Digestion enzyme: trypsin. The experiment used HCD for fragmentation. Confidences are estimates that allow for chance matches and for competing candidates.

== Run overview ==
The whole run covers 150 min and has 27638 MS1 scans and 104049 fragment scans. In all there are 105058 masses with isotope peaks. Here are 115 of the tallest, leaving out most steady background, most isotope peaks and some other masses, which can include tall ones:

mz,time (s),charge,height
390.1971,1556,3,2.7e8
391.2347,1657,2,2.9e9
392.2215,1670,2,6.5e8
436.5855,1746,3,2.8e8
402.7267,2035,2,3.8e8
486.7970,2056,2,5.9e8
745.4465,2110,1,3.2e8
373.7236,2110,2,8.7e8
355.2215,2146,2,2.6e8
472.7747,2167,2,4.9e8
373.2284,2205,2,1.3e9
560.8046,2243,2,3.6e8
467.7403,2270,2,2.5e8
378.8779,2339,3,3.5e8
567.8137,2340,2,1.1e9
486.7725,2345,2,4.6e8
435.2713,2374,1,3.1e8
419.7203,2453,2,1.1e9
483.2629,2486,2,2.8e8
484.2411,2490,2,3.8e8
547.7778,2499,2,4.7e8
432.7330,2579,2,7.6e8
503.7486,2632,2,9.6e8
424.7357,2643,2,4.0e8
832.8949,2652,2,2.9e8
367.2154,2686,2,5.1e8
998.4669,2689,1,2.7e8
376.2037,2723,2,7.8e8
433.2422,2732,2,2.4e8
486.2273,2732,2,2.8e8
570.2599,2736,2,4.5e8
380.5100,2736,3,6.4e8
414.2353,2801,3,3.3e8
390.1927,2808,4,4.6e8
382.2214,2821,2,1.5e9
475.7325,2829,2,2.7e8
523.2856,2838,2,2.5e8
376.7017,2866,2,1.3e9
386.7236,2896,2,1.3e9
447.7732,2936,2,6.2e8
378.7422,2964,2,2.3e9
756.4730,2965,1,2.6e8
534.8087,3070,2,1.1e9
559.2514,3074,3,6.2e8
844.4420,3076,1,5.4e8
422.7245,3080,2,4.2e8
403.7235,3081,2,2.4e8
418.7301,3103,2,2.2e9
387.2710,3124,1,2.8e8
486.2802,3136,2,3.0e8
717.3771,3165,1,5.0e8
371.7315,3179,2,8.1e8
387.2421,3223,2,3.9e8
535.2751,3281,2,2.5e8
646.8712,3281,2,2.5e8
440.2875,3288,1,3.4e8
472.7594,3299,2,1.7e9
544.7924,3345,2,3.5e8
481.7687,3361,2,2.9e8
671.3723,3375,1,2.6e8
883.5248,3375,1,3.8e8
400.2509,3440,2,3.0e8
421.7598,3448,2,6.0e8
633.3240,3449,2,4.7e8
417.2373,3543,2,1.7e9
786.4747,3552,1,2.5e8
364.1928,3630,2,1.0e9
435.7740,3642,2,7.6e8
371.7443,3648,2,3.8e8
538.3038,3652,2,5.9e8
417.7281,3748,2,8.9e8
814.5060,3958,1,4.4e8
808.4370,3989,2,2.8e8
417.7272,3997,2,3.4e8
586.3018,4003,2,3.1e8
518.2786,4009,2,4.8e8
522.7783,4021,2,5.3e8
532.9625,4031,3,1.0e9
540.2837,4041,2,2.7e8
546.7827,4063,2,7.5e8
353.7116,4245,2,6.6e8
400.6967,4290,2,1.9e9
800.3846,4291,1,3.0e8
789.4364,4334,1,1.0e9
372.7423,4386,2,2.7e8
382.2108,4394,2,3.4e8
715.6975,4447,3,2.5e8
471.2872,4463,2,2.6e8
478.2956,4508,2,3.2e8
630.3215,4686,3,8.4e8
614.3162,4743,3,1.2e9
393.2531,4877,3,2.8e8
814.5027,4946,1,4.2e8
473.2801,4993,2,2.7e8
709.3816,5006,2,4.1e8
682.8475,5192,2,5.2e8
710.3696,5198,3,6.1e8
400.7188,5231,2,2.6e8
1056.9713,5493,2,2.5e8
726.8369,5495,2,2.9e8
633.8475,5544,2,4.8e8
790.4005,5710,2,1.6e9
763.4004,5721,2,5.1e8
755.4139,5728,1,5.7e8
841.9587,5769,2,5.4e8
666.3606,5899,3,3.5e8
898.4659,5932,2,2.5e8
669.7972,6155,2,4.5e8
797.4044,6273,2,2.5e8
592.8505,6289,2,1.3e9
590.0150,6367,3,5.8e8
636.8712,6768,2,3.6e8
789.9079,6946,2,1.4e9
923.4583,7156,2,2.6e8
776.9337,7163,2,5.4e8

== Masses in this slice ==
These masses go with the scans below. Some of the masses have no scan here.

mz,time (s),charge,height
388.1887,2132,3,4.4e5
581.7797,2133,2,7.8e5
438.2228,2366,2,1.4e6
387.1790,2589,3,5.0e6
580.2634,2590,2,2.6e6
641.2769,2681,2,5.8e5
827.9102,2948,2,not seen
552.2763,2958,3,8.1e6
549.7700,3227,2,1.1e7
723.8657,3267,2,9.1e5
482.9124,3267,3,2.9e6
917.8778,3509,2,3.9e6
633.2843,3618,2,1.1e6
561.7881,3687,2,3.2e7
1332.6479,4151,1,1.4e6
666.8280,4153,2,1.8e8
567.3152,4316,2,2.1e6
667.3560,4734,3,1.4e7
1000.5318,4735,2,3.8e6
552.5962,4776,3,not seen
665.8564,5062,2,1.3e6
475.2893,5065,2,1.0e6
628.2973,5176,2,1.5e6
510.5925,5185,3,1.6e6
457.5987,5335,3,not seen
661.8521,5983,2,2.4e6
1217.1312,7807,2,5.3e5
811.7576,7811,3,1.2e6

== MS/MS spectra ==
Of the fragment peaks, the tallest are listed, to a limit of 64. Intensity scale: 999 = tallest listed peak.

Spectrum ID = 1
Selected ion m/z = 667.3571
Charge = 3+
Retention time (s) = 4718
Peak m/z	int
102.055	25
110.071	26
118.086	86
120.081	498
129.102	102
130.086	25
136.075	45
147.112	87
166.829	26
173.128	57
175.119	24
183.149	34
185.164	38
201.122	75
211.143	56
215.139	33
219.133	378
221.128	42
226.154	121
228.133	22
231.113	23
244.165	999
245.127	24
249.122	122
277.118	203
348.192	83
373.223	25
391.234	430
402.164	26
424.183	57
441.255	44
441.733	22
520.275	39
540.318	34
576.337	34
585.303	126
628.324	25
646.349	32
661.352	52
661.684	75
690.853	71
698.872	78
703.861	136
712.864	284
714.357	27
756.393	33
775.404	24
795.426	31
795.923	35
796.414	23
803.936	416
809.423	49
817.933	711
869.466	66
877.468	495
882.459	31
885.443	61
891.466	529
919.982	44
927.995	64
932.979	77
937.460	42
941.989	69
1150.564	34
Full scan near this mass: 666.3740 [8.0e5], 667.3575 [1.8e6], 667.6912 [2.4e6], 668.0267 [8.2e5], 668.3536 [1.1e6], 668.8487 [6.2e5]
Marked peaks: y1 +V 118.086, y2 +T 219.133, y5 +PLF 576.337, b4 441.255, b5 +V 540.318, b7 +SE 756.393, b8 +E 885.443, b10^2 +QR 585.303, b13^2 +PGT 712.864, b15^2 +PL 817.933, b16^2 +F 891.466, b17^2 +T 941.989, y2-H2O 201.122, y3-H2O 348.192, b13-H2O^2 703.861, b15-NH3^2 809.423, b16-H2O^2 882.459, b17-H2O^2 932.979, precursor-H2O^3 661.352, precursor-NH3^3 661.684, internal-PL-CO 183.149, internal-PL 211.143, internal-FT-CO 221.128, internal-QV 228.133, internal-FT-H2O 231.113, internal-FT 249.122, Imm-E 102.055, Imm-F 120.081
Plausible peptides:
1. RGQVVSEEQRPGTPLFTV 99%

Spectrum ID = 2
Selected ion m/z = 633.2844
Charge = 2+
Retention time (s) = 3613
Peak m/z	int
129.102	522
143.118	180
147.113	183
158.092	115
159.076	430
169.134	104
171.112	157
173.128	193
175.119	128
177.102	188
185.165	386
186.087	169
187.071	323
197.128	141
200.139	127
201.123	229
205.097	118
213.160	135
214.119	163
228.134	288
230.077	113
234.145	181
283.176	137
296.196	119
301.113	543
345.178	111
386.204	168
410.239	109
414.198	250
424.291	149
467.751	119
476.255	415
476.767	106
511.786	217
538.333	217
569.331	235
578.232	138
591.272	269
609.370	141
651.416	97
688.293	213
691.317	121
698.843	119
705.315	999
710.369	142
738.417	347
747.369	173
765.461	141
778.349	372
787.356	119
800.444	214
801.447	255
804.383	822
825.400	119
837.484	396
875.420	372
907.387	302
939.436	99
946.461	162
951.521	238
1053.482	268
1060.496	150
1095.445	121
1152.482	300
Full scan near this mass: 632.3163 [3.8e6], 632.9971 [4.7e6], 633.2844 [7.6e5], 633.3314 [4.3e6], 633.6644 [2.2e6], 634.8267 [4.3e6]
Marked peaks: y1 +R 175.119, y4 +NEC(+57.02) 578.232, y5 +L 691.317, y6 +S 778.349, y7 +E 907.387, y9 +GM 1095.445, y10 +G 1152.482, b2 +LG 171.112, b3 +G 228.134, y1-NH3 158.092, a2 143.118, a3 200.139
Plausible peptides:
1. LGGMESLNEC(+57.02)R 99%

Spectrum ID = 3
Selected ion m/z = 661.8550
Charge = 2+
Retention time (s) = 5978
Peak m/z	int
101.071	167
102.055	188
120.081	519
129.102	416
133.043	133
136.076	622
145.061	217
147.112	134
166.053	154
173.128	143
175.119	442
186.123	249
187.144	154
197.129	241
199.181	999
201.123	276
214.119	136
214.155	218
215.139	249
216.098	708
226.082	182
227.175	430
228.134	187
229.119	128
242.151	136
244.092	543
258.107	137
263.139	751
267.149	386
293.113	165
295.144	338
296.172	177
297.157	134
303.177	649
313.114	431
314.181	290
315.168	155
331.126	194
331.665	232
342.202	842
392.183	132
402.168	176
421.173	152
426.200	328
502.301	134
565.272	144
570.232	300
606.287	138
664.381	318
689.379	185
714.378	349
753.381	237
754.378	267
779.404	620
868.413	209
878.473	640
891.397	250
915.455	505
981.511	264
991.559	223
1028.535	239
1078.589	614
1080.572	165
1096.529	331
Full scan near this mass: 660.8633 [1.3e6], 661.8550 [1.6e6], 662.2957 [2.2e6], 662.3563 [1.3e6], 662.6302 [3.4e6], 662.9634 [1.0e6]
Marked peaks: y2 +PF 263.139, y7 868.413, y8 +L 981.511, y9 +D 1096.529, b2 +IL 227.175, b3 +D 342.202, y7-NH3^2 426.200, a2 199.181, internal-QGK 314.181, internal-DLY 392.183, internal-YEQ 421.173, Imm-Q 101.071, Imm-E 102.055, Imm-F 120.081, Imm-Y 136.076
Plausible peptides:
1. ILDLYEQGKPF 50%

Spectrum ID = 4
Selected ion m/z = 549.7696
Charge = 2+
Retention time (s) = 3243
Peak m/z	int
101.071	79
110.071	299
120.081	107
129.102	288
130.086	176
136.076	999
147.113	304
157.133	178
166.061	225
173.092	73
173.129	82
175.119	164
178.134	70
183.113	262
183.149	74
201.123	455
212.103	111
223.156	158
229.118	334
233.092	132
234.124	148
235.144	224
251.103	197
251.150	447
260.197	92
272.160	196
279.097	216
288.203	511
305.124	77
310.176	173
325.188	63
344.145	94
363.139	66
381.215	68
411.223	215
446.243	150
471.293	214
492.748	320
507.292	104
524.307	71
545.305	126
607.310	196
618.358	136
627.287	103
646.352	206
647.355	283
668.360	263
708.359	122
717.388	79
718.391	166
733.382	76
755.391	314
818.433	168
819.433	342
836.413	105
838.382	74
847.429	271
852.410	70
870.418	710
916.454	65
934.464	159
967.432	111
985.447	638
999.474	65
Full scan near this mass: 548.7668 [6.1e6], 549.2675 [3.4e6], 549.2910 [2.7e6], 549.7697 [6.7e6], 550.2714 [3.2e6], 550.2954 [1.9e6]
Marked peaks: y1 +K 147.113, y2 +Y 310.176, y3 +T 411.223, y4 +L 524.307, y6 +GS 668.360, y7 +S 755.391, y8 +D 870.418, y9 +D 985.447, b2 +LD 229.118, b3 +D 344.145, y1-H2O 129.102, y1-NH3 130.086, y8-H2O 852.410, y9-H2O 967.432, a2 201.123, Imm-Y 136.076
Plausible peptides:
1. LDDSGSLTYK 99%

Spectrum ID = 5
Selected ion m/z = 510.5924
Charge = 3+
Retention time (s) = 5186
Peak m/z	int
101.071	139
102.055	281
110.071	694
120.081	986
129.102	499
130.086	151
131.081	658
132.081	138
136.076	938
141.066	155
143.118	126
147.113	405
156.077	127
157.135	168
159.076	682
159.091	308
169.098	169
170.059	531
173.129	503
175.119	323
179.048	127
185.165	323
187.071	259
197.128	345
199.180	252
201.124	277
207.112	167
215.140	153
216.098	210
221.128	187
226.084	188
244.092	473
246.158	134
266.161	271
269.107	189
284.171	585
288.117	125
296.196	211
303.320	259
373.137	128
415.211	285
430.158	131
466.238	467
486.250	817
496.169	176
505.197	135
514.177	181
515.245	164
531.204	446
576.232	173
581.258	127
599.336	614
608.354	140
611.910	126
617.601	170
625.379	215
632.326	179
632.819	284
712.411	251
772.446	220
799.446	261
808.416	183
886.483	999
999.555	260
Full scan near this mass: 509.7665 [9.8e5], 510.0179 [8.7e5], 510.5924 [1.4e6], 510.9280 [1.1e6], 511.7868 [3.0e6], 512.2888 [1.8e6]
Marked peaks: y1 +K 147.113, y2 +H 284.171, y3 +M 415.211, y4 +A 486.250, y5 +L 599.336, y6 +L 712.411, y7 +S 799.446, y8 +S 886.483, y9 +I 999.555, b2 +TG 159.076, b3 +E 288.117, b5 +NE 531.204, y1-H2O 129.102, y1-NH3 130.086, y2-H2O 266.161, b2-H2O 141.066, b5-NH3 514.177, a2 131.081, internal-ENE 373.137, internal-GENE 430.158, Imm-E 102.055, Imm-H 110.071
Plausible peptides:
1. TGENEISSLLAMHK 99%

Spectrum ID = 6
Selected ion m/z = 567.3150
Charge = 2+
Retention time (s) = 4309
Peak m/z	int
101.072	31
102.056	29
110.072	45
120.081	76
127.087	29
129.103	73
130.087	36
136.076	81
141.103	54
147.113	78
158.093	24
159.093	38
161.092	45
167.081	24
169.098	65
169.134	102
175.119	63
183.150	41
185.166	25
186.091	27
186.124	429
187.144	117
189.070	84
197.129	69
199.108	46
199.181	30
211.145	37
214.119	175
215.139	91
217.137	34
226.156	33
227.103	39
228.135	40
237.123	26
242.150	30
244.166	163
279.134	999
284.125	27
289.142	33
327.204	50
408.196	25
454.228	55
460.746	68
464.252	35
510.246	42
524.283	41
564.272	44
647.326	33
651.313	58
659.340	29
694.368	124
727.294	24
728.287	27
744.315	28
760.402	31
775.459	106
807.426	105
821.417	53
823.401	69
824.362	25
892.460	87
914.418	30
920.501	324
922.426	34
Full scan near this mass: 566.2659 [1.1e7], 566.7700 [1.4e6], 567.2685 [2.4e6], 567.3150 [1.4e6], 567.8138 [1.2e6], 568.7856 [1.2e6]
Marked peaks: y1 +K 147.113, y2 +P 244.166, y4 +GY 464.252, y7 +LTE 807.426, b2 +NV 214.119, b3 +L 327.204, y1-H2O 129.103, y1-NH3 130.087, y2-H2O 226.156, a2 186.124, Imm-E 102.056, Imm-Y 136.076
Plausible peptides:
1. NVLLTEGYPK 99%

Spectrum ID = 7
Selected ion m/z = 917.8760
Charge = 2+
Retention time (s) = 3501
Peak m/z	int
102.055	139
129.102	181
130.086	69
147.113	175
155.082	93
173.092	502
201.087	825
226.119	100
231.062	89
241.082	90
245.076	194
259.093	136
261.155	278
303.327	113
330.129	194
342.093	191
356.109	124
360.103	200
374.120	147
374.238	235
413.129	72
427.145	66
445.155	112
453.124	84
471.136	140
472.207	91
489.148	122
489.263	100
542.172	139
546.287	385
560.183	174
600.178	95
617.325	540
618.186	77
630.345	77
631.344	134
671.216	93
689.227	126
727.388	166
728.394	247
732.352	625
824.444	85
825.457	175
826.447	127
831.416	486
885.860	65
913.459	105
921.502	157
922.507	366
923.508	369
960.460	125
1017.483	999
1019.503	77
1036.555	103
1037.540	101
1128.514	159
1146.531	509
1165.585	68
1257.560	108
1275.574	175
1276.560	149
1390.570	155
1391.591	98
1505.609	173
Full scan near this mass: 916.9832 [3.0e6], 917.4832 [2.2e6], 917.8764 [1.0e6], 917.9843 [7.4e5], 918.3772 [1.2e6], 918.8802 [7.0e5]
Marked peaks: y1 +K 147.113, y2 +N 261.155, y3 +L 374.238, y4 +D 489.263, y5 +G 546.287, y6 +A 617.325, y7 +D 732.352, y8 +V 831.416, y9 +E 960.460, y10 +G 1017.483, y11 +E 1146.531, y12 +E 1275.574, y14 +DD 1505.609, b2 +AE 201.087, b3 +E 330.129, b4 +D 445.155, b5 +D 560.183, b6 +E 689.227, y1-H2O 129.102, y1-NH3 130.086, y11-H2O 1128.514, y12-H2O 1257.560, b4-H2O 427.145, b5-H2O 542.172, b6-H2O 671.216, a2 173.092, internal-DD 231.062, internal-EE-H2O 241.082, internal-ED 245.076, internal-EE 259.093, internal-EDD-H2O 342.093, internal-EED-H2O 356.109, internal-EDD 360.103, internal-EED 374.120, internal-EEDD 489.148, Imm-E 102.055
Plausible peptides:
1. AEEDDEEGEVDAGDLNK 99%

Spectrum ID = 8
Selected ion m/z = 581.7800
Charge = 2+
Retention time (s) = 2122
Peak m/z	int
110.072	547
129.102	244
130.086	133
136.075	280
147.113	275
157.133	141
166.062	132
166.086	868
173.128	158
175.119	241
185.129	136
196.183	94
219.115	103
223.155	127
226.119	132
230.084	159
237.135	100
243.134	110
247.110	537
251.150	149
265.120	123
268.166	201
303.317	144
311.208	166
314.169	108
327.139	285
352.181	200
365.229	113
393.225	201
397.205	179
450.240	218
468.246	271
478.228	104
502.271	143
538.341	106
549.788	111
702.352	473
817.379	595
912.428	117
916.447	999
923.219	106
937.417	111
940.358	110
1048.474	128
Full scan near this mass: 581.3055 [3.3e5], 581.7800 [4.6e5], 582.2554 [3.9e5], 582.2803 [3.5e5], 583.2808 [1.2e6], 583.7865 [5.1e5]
Marked peaks: y1 +R 175.119, y4 +QQA 502.271, y6 +AE 702.352, y7 +D 817.379, y8 +V 916.447, b2 +VM(+15.99) 247.110, b4-CH4SO 397.205, b5-CH4SO 468.246, a2 219.115
Plausible peptides:
1. VM(+15.99)VDAEQQAR 90%

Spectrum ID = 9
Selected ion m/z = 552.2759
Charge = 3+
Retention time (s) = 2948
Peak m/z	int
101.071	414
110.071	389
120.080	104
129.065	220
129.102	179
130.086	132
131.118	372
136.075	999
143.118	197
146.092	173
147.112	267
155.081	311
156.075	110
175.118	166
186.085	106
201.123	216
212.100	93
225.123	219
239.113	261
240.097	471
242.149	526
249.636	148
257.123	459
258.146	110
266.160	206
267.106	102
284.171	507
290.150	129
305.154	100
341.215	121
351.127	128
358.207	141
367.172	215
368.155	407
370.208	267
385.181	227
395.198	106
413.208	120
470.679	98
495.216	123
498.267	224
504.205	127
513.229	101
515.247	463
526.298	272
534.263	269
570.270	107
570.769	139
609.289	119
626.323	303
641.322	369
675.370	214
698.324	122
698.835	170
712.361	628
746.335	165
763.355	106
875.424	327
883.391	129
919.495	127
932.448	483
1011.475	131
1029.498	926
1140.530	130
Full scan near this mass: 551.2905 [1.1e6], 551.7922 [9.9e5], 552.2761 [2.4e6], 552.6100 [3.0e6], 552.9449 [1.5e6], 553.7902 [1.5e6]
Marked peaks: y1 +K 147.112, y2 +H 284.171, y4 +LE 526.298, y5 +D 641.322, y6 +A 712.361, y7 +Y 875.424, y8 +G 932.448, y9 +P 1029.498, y9^2 515.247, b2 +IQ 242.149, b3 +Q 370.208, b4 +Q 498.267, b5 +Q 626.323, y1-H2O 129.102, y1-NH3 130.086, y2-H2O 266.160, y3-H2O 395.198, y10-NH3 1140.530, y10-H2O^2 570.270, y10-NH3^2 570.769, b2-NH3 225.123, internal-PG 155.081, internal-EH-CO 239.113, internal-QQ 257.123, internal-EH 267.106, internal-QQQ 385.181, internal-DLEH 495.216, internal-PGYAD 504.205, Imm-Q 101.071, Imm-H 110.071, Imm-Y 136.075
Plausible peptides:
1. IQQQQPGYADLEHK 99%

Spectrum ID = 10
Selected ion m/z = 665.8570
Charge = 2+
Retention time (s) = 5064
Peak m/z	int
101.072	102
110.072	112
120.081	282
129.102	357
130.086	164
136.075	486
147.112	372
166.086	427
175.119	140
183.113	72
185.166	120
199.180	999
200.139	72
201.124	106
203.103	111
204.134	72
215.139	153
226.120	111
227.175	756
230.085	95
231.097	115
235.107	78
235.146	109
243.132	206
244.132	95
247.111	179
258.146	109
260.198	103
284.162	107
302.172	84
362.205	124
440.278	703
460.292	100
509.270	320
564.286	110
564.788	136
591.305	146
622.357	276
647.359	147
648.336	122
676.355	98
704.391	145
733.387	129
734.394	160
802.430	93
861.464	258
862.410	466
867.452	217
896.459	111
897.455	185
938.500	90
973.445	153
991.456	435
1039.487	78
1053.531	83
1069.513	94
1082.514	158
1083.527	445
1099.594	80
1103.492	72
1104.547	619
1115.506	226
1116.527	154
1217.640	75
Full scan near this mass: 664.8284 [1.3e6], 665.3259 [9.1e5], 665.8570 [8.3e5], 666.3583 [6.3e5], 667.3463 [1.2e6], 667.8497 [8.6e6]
Marked peaks: y1 +K 147.112, y2 +L 260.198, y6 676.355, y8 +GE 862.410, y9 +E 991.456, y10 +I 1104.547, y11 +L 1217.640, b2 +IL 227.175, y1-H2O 129.102, y1-NH3 130.086, y9-H2O 973.445, b10-H2O 1053.531, a2 199.180
Plausible peptides:
1. ILIEGESDDVLK 99%

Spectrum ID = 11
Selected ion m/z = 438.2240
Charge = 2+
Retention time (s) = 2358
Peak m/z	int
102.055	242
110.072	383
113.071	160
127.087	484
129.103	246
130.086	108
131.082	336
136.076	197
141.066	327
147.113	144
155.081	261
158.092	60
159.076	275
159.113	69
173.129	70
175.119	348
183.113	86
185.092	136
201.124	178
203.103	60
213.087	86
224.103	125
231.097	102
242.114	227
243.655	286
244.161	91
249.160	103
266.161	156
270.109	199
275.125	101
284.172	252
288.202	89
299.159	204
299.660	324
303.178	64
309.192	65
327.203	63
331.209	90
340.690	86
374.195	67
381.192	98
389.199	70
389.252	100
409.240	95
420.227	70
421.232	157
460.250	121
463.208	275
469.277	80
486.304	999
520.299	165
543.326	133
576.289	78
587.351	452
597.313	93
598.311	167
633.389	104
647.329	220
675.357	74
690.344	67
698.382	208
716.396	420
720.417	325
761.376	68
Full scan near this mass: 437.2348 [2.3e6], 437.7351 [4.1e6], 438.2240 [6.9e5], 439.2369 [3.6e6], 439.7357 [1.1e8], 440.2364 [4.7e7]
Marked peaks: y1 +R 175.119, y3 +GA 303.178, y4 +C(+57.02) 463.208, y5 +I 576.289, y6 +A 647.329, y1-NH3 158.092, a1 102.055, a2 201.124
Plausible peptides:
1. EVAIC(+57.02)GAR 85%

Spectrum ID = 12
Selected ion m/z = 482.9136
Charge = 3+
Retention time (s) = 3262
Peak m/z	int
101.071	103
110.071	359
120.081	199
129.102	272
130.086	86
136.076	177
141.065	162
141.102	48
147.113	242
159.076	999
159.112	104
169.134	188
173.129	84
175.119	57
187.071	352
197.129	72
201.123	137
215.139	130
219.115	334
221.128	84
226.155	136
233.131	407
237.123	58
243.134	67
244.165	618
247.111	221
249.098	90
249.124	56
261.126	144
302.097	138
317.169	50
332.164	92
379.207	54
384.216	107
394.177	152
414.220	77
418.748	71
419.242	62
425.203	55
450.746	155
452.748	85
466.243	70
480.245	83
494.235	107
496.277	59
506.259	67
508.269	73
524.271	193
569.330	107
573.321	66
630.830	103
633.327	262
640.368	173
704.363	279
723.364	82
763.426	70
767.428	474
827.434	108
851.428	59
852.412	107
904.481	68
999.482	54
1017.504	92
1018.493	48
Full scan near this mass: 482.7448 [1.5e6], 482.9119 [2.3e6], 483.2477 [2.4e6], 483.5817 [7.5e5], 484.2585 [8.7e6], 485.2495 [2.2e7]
Marked peaks: y1 +K 147.113, y2 +P 244.165, y5 +ETV 573.321, y7 +PP 767.428, y7^2 384.216, y8 +H 904.481, y8^2 452.748, y11^2 +DLQ 630.830, b2 +DA 187.071, b3 +D 302.097, y1-H2O 129.102, y1-NH3 130.086, y2-H2O 226.155, a2 159.076, internal-LQH 379.207, internal-PPET 425.203, internal-DLQH 494.235, internal-PPETV 524.271, Imm-Q 101.071, Imm-H 110.071
Plausible peptides:
1. DADLQHPPETVPK 99%

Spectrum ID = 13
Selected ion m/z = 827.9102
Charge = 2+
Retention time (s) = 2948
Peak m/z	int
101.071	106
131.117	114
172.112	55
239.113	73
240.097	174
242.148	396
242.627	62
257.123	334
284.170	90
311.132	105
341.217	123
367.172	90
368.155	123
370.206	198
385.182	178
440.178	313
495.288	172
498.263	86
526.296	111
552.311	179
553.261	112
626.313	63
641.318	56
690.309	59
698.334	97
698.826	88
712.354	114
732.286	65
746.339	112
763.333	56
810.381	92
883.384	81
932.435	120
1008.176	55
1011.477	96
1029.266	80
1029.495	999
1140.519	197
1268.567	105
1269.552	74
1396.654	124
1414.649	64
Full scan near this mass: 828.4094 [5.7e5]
The same neutral mass as scan 9, at another charge and at about the same time. The peaks in common include scan 9's b3, b4, y2, y4, y5, y6, y8 and y9.
Marked peaks: y2 +HK 284.170, y4 +LE 526.296, y5 +D 641.318, y6 +A 712.354, y8 +GY 932.435, y9 +P 1029.495, b2 +IQ 242.148, b3 +Q 370.206, b4 +Q 498.263, y9-H2O 1011.477, y10-NH3 1140.519, y11-NH3 1268.567, y12-NH3 1396.654, y12-H2O^2 698.334, y12-NH3^2 698.826, b13-NH3^2 746.339, internal-QQ 257.123, internal-QQQ 385.182, Imm-Q 101.071
Plausible peptides:
1. IQQQQPGYADLEHK 99%

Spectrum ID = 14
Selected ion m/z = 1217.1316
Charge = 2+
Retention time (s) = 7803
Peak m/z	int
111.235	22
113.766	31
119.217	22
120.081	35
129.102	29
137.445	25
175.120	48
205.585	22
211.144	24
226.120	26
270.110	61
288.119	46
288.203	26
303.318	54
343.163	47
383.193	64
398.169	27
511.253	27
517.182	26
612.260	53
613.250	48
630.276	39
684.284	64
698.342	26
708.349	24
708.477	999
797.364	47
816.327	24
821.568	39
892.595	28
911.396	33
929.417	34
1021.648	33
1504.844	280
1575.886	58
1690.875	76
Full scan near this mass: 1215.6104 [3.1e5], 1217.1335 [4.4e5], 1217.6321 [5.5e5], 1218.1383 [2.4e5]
Marked peaks: y1 +R 175.120, y2 +L 288.203, y6 708.477, y7 +I 821.568, y8 +A 892.595, y9 +E 1021.648, y13 1504.844, y14 +A 1575.886, y15 +D 1690.875, b3 +DAT 288.119, b6 +IND 630.276, b9 +IDA 929.417, b3-H2O 270.110, b4-H2O 383.193, b6-H2O 612.260, b6-NH3 613.250, b9-H2O 911.396, internal-IP 211.144, internal-IND 343.163, internal-PEEQEA 684.284
Plausible peptides:
1. DATINDIDAPEEQEAIPPLLLR 99%

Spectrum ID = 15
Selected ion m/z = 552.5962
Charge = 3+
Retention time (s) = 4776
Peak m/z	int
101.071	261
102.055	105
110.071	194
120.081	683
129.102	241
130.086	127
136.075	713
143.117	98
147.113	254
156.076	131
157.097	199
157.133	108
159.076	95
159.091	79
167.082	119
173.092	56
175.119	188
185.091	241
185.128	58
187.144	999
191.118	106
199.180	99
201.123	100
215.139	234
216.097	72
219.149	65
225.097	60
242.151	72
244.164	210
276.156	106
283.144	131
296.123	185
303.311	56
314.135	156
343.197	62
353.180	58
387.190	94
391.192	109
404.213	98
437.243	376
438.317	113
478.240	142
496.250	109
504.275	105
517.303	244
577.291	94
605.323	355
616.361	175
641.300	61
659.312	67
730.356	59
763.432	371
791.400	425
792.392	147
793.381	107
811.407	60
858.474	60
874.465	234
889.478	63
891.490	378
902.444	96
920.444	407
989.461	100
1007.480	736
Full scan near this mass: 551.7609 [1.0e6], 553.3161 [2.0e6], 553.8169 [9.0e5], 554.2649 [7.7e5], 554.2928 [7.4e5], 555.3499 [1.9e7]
Marked peaks: y1 +K 147.113, y2 +P 244.164, y5 +EGF 577.291, y7 +SF 811.407, b2 +HS 225.097, b5 +VAT 496.250, b6 +Y 659.312, b7 +A 730.356, y1-H2O 129.102, y1-NH3 130.086, y7-H2O 793.381, b5-H2O 478.240, b6-H2O 641.300, Imm-E 102.055, Imm-H 110.071, Imm-F 120.081, Imm-Y 136.075
Plausible peptides:
1. HSVATYADSFEGFPK 95%

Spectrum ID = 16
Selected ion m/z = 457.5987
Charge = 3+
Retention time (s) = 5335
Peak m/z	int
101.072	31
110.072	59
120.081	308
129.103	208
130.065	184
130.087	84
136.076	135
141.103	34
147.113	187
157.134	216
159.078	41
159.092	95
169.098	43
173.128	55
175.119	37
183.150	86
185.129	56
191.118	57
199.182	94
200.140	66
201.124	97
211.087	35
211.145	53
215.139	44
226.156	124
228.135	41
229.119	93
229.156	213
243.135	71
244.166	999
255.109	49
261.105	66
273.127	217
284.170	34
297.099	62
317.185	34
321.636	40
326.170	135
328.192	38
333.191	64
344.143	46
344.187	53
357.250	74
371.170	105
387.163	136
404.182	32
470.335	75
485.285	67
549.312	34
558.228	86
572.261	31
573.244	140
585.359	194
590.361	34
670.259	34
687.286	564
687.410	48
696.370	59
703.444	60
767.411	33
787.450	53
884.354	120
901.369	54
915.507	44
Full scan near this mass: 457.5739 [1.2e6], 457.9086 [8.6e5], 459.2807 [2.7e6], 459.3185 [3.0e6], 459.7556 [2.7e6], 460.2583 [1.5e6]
Marked peaks: y1 +K 147.113, y2 +H 284.170, y6 787.450, y7 +Q 915.507, b2 +AL 185.129, y1-H2O 129.103, y1-NH3 130.087, y9-H2O^2 549.312, a2 157.134, Imm-Q 101.072, Imm-H 110.072, Imm-Y 136.076
Plausible peptides:
1. ALASLQNLLYHK 70%

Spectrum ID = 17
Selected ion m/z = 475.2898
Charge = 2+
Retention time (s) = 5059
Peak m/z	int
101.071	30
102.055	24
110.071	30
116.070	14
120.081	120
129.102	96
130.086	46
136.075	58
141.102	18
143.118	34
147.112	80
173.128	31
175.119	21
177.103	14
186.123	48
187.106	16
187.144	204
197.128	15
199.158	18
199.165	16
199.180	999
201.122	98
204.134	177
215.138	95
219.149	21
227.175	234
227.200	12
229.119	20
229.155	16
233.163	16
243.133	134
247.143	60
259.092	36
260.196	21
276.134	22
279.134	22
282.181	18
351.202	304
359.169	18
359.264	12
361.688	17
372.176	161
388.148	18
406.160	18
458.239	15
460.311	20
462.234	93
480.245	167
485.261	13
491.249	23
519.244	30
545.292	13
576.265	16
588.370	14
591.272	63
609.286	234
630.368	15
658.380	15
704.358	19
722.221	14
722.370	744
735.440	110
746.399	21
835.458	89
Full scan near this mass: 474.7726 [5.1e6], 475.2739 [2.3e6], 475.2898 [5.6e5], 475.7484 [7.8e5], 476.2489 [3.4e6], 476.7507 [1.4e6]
Marked peaks: y1 +K 147.112, y2 +L 260.196, y3 +V 359.264, y4 +T 460.311, y5 +Q 588.370, y6 +F 735.440, b2 +TL 215.138, y1-H2O 129.102, y1-NH3 130.086, b2-H2O 197.128, a2 187.144, Imm-Q 101.071, Imm-F 120.081
Plausible peptides:
1. TLFQTVLK 90%

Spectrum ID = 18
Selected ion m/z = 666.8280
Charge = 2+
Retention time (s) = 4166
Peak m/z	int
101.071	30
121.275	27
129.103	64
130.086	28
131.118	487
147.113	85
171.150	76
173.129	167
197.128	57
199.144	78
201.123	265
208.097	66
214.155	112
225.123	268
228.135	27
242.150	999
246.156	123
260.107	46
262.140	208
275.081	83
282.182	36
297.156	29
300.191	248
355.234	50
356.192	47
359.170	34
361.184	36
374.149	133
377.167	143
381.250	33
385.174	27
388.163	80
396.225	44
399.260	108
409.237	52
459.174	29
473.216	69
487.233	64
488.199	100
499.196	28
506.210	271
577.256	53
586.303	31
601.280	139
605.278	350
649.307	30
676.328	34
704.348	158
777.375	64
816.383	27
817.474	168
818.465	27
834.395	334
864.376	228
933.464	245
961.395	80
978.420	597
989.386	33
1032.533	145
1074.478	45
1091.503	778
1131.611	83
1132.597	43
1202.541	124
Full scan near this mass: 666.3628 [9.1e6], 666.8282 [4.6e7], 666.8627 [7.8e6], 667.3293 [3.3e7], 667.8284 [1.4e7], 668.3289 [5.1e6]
Marked peaks: y1 +K 147.113, y2 +D 262.140, y3 +D 377.167, y4 +E 506.210, y5 +V 605.278, y6 +V 704.348, y7 +C(+57.02) 864.376, y8 +N 978.420, y9 +I 1091.503, b2 +LQ 242.150, b3 +I 355.234, y1-H2O 129.103, y1-NH3 130.086, y4-H2O 488.199, y8-NH3 961.395, y9-NH3 1074.478, y10-NH3 1202.541, y10-H2O^2 601.280, b2-NH3 225.123, a2 214.155, internal-VV-CO 171.150, internal-VV 199.144, internal-IN 228.135, internal-C(+57.02)V 260.107, internal-NC(+57.02) 275.081, internal-QIN 356.192, internal-NC(+57.02)V 374.149, internal-INC(+57.02) 388.163, internal-VEDD 459.174, internal-NC(+57.02)VV 473.216, internal-INC(+57.02)V 487.233, Imm-Q 101.071
Plausible peptides:
1. LQINC(+57.02)VVEDDK 99%

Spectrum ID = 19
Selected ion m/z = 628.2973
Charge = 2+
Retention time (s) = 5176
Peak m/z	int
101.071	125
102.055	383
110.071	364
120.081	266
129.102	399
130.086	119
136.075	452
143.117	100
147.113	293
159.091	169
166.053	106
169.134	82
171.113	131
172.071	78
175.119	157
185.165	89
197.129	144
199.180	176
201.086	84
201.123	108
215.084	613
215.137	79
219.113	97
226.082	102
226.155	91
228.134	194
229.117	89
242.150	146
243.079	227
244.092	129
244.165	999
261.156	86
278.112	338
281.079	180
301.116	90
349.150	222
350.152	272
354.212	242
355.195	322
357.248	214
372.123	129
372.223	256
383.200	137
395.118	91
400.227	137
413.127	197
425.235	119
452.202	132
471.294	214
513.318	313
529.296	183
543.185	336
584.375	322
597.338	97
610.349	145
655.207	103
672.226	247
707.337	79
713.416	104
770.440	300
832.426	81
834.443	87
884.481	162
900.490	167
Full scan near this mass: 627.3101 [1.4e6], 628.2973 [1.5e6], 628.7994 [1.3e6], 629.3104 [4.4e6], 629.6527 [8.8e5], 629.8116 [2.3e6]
Marked peaks: y1 +K 147.113, y2 +P 244.165, y3 +Q 372.223, y4 +V 471.294, y5 +L 584.375, y6 +E 713.416, y7 +G 770.440, y8 +N 884.481, b2 +C(+39.99)V 243.079, b3 +E 372.123, b5 +NG 543.185, b6 +E 672.226, y1-H2O 129.102, y1-NH3 130.086, y2-H2O 226.155, y3-H2O 354.212, y3-NH3 355.195, b6-NH3 655.207, a2 215.084, internal-ENG 301.116, Imm-Q 101.071, Imm-E 102.055
Plausible peptides:
1. C(+39.99)VENGELVQPK 40%

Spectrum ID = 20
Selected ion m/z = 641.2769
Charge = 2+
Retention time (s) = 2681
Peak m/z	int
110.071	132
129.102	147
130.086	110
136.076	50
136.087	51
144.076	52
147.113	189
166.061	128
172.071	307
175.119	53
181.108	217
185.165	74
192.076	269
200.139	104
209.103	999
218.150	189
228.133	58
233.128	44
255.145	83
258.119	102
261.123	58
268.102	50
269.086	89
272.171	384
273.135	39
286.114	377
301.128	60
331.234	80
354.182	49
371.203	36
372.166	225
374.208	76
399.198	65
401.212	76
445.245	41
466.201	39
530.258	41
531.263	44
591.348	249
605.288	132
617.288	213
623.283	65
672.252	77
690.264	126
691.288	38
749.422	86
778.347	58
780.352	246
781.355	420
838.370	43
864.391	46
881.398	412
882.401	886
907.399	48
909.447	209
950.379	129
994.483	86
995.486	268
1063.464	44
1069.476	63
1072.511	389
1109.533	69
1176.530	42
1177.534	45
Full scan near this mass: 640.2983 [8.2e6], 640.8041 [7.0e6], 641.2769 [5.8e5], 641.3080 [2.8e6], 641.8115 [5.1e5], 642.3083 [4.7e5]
Relative to scan 2, the neutral mass is about 15.98 Da heavier. Recurring here: scan 2's b3, y1, y6 and y7.
Marked peaks: y1 +R 175.119, y6 778.347, y7 +E 907.399, b3 +LGG 228.133, a3 200.139
Plausible peptides:
1. LGGM(+15.99)ESLNEC(+57.02)R 90%
Looks chimeric with: NGNITYSEEPR/2 at m/z 640.30, with b2 172.071, y2 272.171, b3 286.114, b4 399.198, y3 401.212, y4 530.258, y5 617.288, y6 780.352, y7 881.398, y8 994.483

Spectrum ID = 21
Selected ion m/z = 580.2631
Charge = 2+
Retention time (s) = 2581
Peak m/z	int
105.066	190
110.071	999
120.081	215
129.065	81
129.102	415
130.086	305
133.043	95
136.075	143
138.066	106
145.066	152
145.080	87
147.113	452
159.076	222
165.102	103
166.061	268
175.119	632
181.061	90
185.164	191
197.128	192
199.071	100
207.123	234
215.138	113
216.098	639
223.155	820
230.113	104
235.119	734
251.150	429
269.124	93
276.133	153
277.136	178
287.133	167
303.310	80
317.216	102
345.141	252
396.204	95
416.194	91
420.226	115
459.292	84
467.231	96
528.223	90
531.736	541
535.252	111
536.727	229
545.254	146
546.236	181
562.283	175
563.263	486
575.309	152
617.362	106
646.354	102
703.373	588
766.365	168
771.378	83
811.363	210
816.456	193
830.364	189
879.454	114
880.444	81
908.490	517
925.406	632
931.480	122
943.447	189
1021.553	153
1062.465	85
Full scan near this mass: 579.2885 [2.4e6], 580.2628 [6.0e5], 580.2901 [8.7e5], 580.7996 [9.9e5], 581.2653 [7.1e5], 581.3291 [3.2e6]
Marked peaks: y1 +K 147.113, y3 +C(+57.02)I 420.226, y4 +D 535.252, y6 +FE 811.363, y7 +N 925.406, y8 +H 1062.465, y8^2 531.736, b2 +PH 235.119, y1-H2O 129.102, y1-NH3 130.086, a2 207.123, Imm-H 110.071, Imm-F 120.081, Imm-C(cam) 133.043
Plausible peptides:
1. PHNFEDC(+57.02)IK 99%

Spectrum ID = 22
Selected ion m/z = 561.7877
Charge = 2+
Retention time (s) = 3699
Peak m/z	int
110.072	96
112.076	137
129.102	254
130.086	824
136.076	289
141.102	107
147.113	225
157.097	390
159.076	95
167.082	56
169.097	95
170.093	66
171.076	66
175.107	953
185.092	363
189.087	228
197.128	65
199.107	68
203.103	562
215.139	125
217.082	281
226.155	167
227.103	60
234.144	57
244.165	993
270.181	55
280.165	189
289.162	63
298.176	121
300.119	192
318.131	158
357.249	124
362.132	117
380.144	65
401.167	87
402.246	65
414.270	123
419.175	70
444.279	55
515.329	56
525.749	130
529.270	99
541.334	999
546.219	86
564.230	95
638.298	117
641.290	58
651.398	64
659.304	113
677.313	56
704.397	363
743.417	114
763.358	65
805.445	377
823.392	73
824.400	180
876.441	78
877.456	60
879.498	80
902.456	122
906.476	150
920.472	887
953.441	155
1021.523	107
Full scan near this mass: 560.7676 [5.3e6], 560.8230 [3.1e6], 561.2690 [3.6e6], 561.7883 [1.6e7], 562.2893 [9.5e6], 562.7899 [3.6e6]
Marked peaks: y1 +K 147.113, y2 +P 244.165, y3 +L 357.249, y4 +S 444.279, y5 +P 541.334, y6 +Y 704.397, y7 +T 805.445, y8 +D 920.472, y9 +T 1021.523, b2 +TT 203.103, b3 +D 318.131, b4 +T 419.175, y1-H2O 129.102, y1-NH3 130.086, y2-H2O 226.155, y8-H2O 902.456, b2-H2O 185.092, b3-H2O 300.119, b4-H2O 401.167, b5-H2O 564.230, a2 175.107, internal-TD-CO 189.087, internal-TD 217.082, internal-PSL-H2O 280.165, internal-PSL 298.176, internal-DTY-H2O 362.132, internal-DTY 380.144, Imm-Y 136.076
Plausible peptides:
1. TTDTYPSLPK 99%

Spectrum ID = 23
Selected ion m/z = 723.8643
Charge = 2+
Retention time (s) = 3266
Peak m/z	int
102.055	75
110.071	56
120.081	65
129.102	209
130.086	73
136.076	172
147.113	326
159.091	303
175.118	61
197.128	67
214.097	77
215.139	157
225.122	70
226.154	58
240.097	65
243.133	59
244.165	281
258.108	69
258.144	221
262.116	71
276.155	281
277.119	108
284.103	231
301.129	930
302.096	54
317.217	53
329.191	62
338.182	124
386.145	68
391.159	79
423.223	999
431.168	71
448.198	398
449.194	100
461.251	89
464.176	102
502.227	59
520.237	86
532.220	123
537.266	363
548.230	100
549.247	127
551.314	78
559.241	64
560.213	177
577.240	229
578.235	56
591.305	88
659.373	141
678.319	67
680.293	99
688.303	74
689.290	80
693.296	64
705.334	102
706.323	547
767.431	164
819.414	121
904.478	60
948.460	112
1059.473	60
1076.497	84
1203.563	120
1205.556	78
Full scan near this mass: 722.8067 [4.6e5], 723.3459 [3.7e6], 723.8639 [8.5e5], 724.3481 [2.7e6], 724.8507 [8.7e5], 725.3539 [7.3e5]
Same neutral mass as scan 12, in a different charge state and at about the same time. The peaks in common include that scan's b3, y1, y2, y7 and y8.
Marked peaks: y1 +K 147.113, y2 +P 244.165, y7 767.431, y8 +H 904.478, b3 +DAD 302.096, b6 +LQH 680.293, b9^2 +PPE 502.227, b11 +TV 1203.563, y1-H2O 129.102, y1-NH3 130.086, y2-H2O 226.154, Imm-E 102.055, Imm-H 110.071
Plausible peptides:
1. DADLQHPPETVPK 80%

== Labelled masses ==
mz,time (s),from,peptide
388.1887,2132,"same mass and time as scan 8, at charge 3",VM(+15.99)VDAEQQAR
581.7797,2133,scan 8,VM(+15.99)VDAEQQAR
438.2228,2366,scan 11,EVAIC(+57.02)GAR
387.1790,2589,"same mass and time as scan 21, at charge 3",PHNFEDC(+57.02)IK
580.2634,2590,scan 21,PHNFEDC(+57.02)IK
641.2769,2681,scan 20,LGGM(+15.99)ESLNEC(+57.02)R
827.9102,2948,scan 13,IQQQQPGYADLEHK
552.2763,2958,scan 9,IQQQQPGYADLEHK
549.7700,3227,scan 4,LDDSGSLTYK
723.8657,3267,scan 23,DADLQHPPETVPK (uncertain)
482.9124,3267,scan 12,DADLQHPPETVPK
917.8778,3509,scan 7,AEEDDEEGEVDAGDLNK
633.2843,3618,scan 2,LGGMESLNEC(+57.02)R
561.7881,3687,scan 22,TTDTYPSLPK
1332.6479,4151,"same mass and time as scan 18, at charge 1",LQINC(+57.02)VVEDDK
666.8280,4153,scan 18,LQINC(+57.02)VVEDDK
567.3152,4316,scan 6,NVLLTEGYPK
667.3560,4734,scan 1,RGQVVSEEQRPGTPLFTV
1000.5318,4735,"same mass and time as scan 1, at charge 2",RGQVVSEEQRPGTPLFTV
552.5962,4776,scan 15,HSVATYADSFEGFPK
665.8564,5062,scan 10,ILIEGESDDVLK
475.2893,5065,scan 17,TLFQTVLK
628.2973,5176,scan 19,C(+39.99)VENGELVQPK (only a guess)
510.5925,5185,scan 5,TGENEISSLLAMHK
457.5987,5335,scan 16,ALASLQNLLYHK (uncertain)
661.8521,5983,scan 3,ILDLYEQGKPF (uncertain)
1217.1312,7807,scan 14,DATINDIDAPEEQEAIPPLLLR
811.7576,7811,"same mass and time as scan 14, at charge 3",DATINDIDAPEEQEAIPPLLLR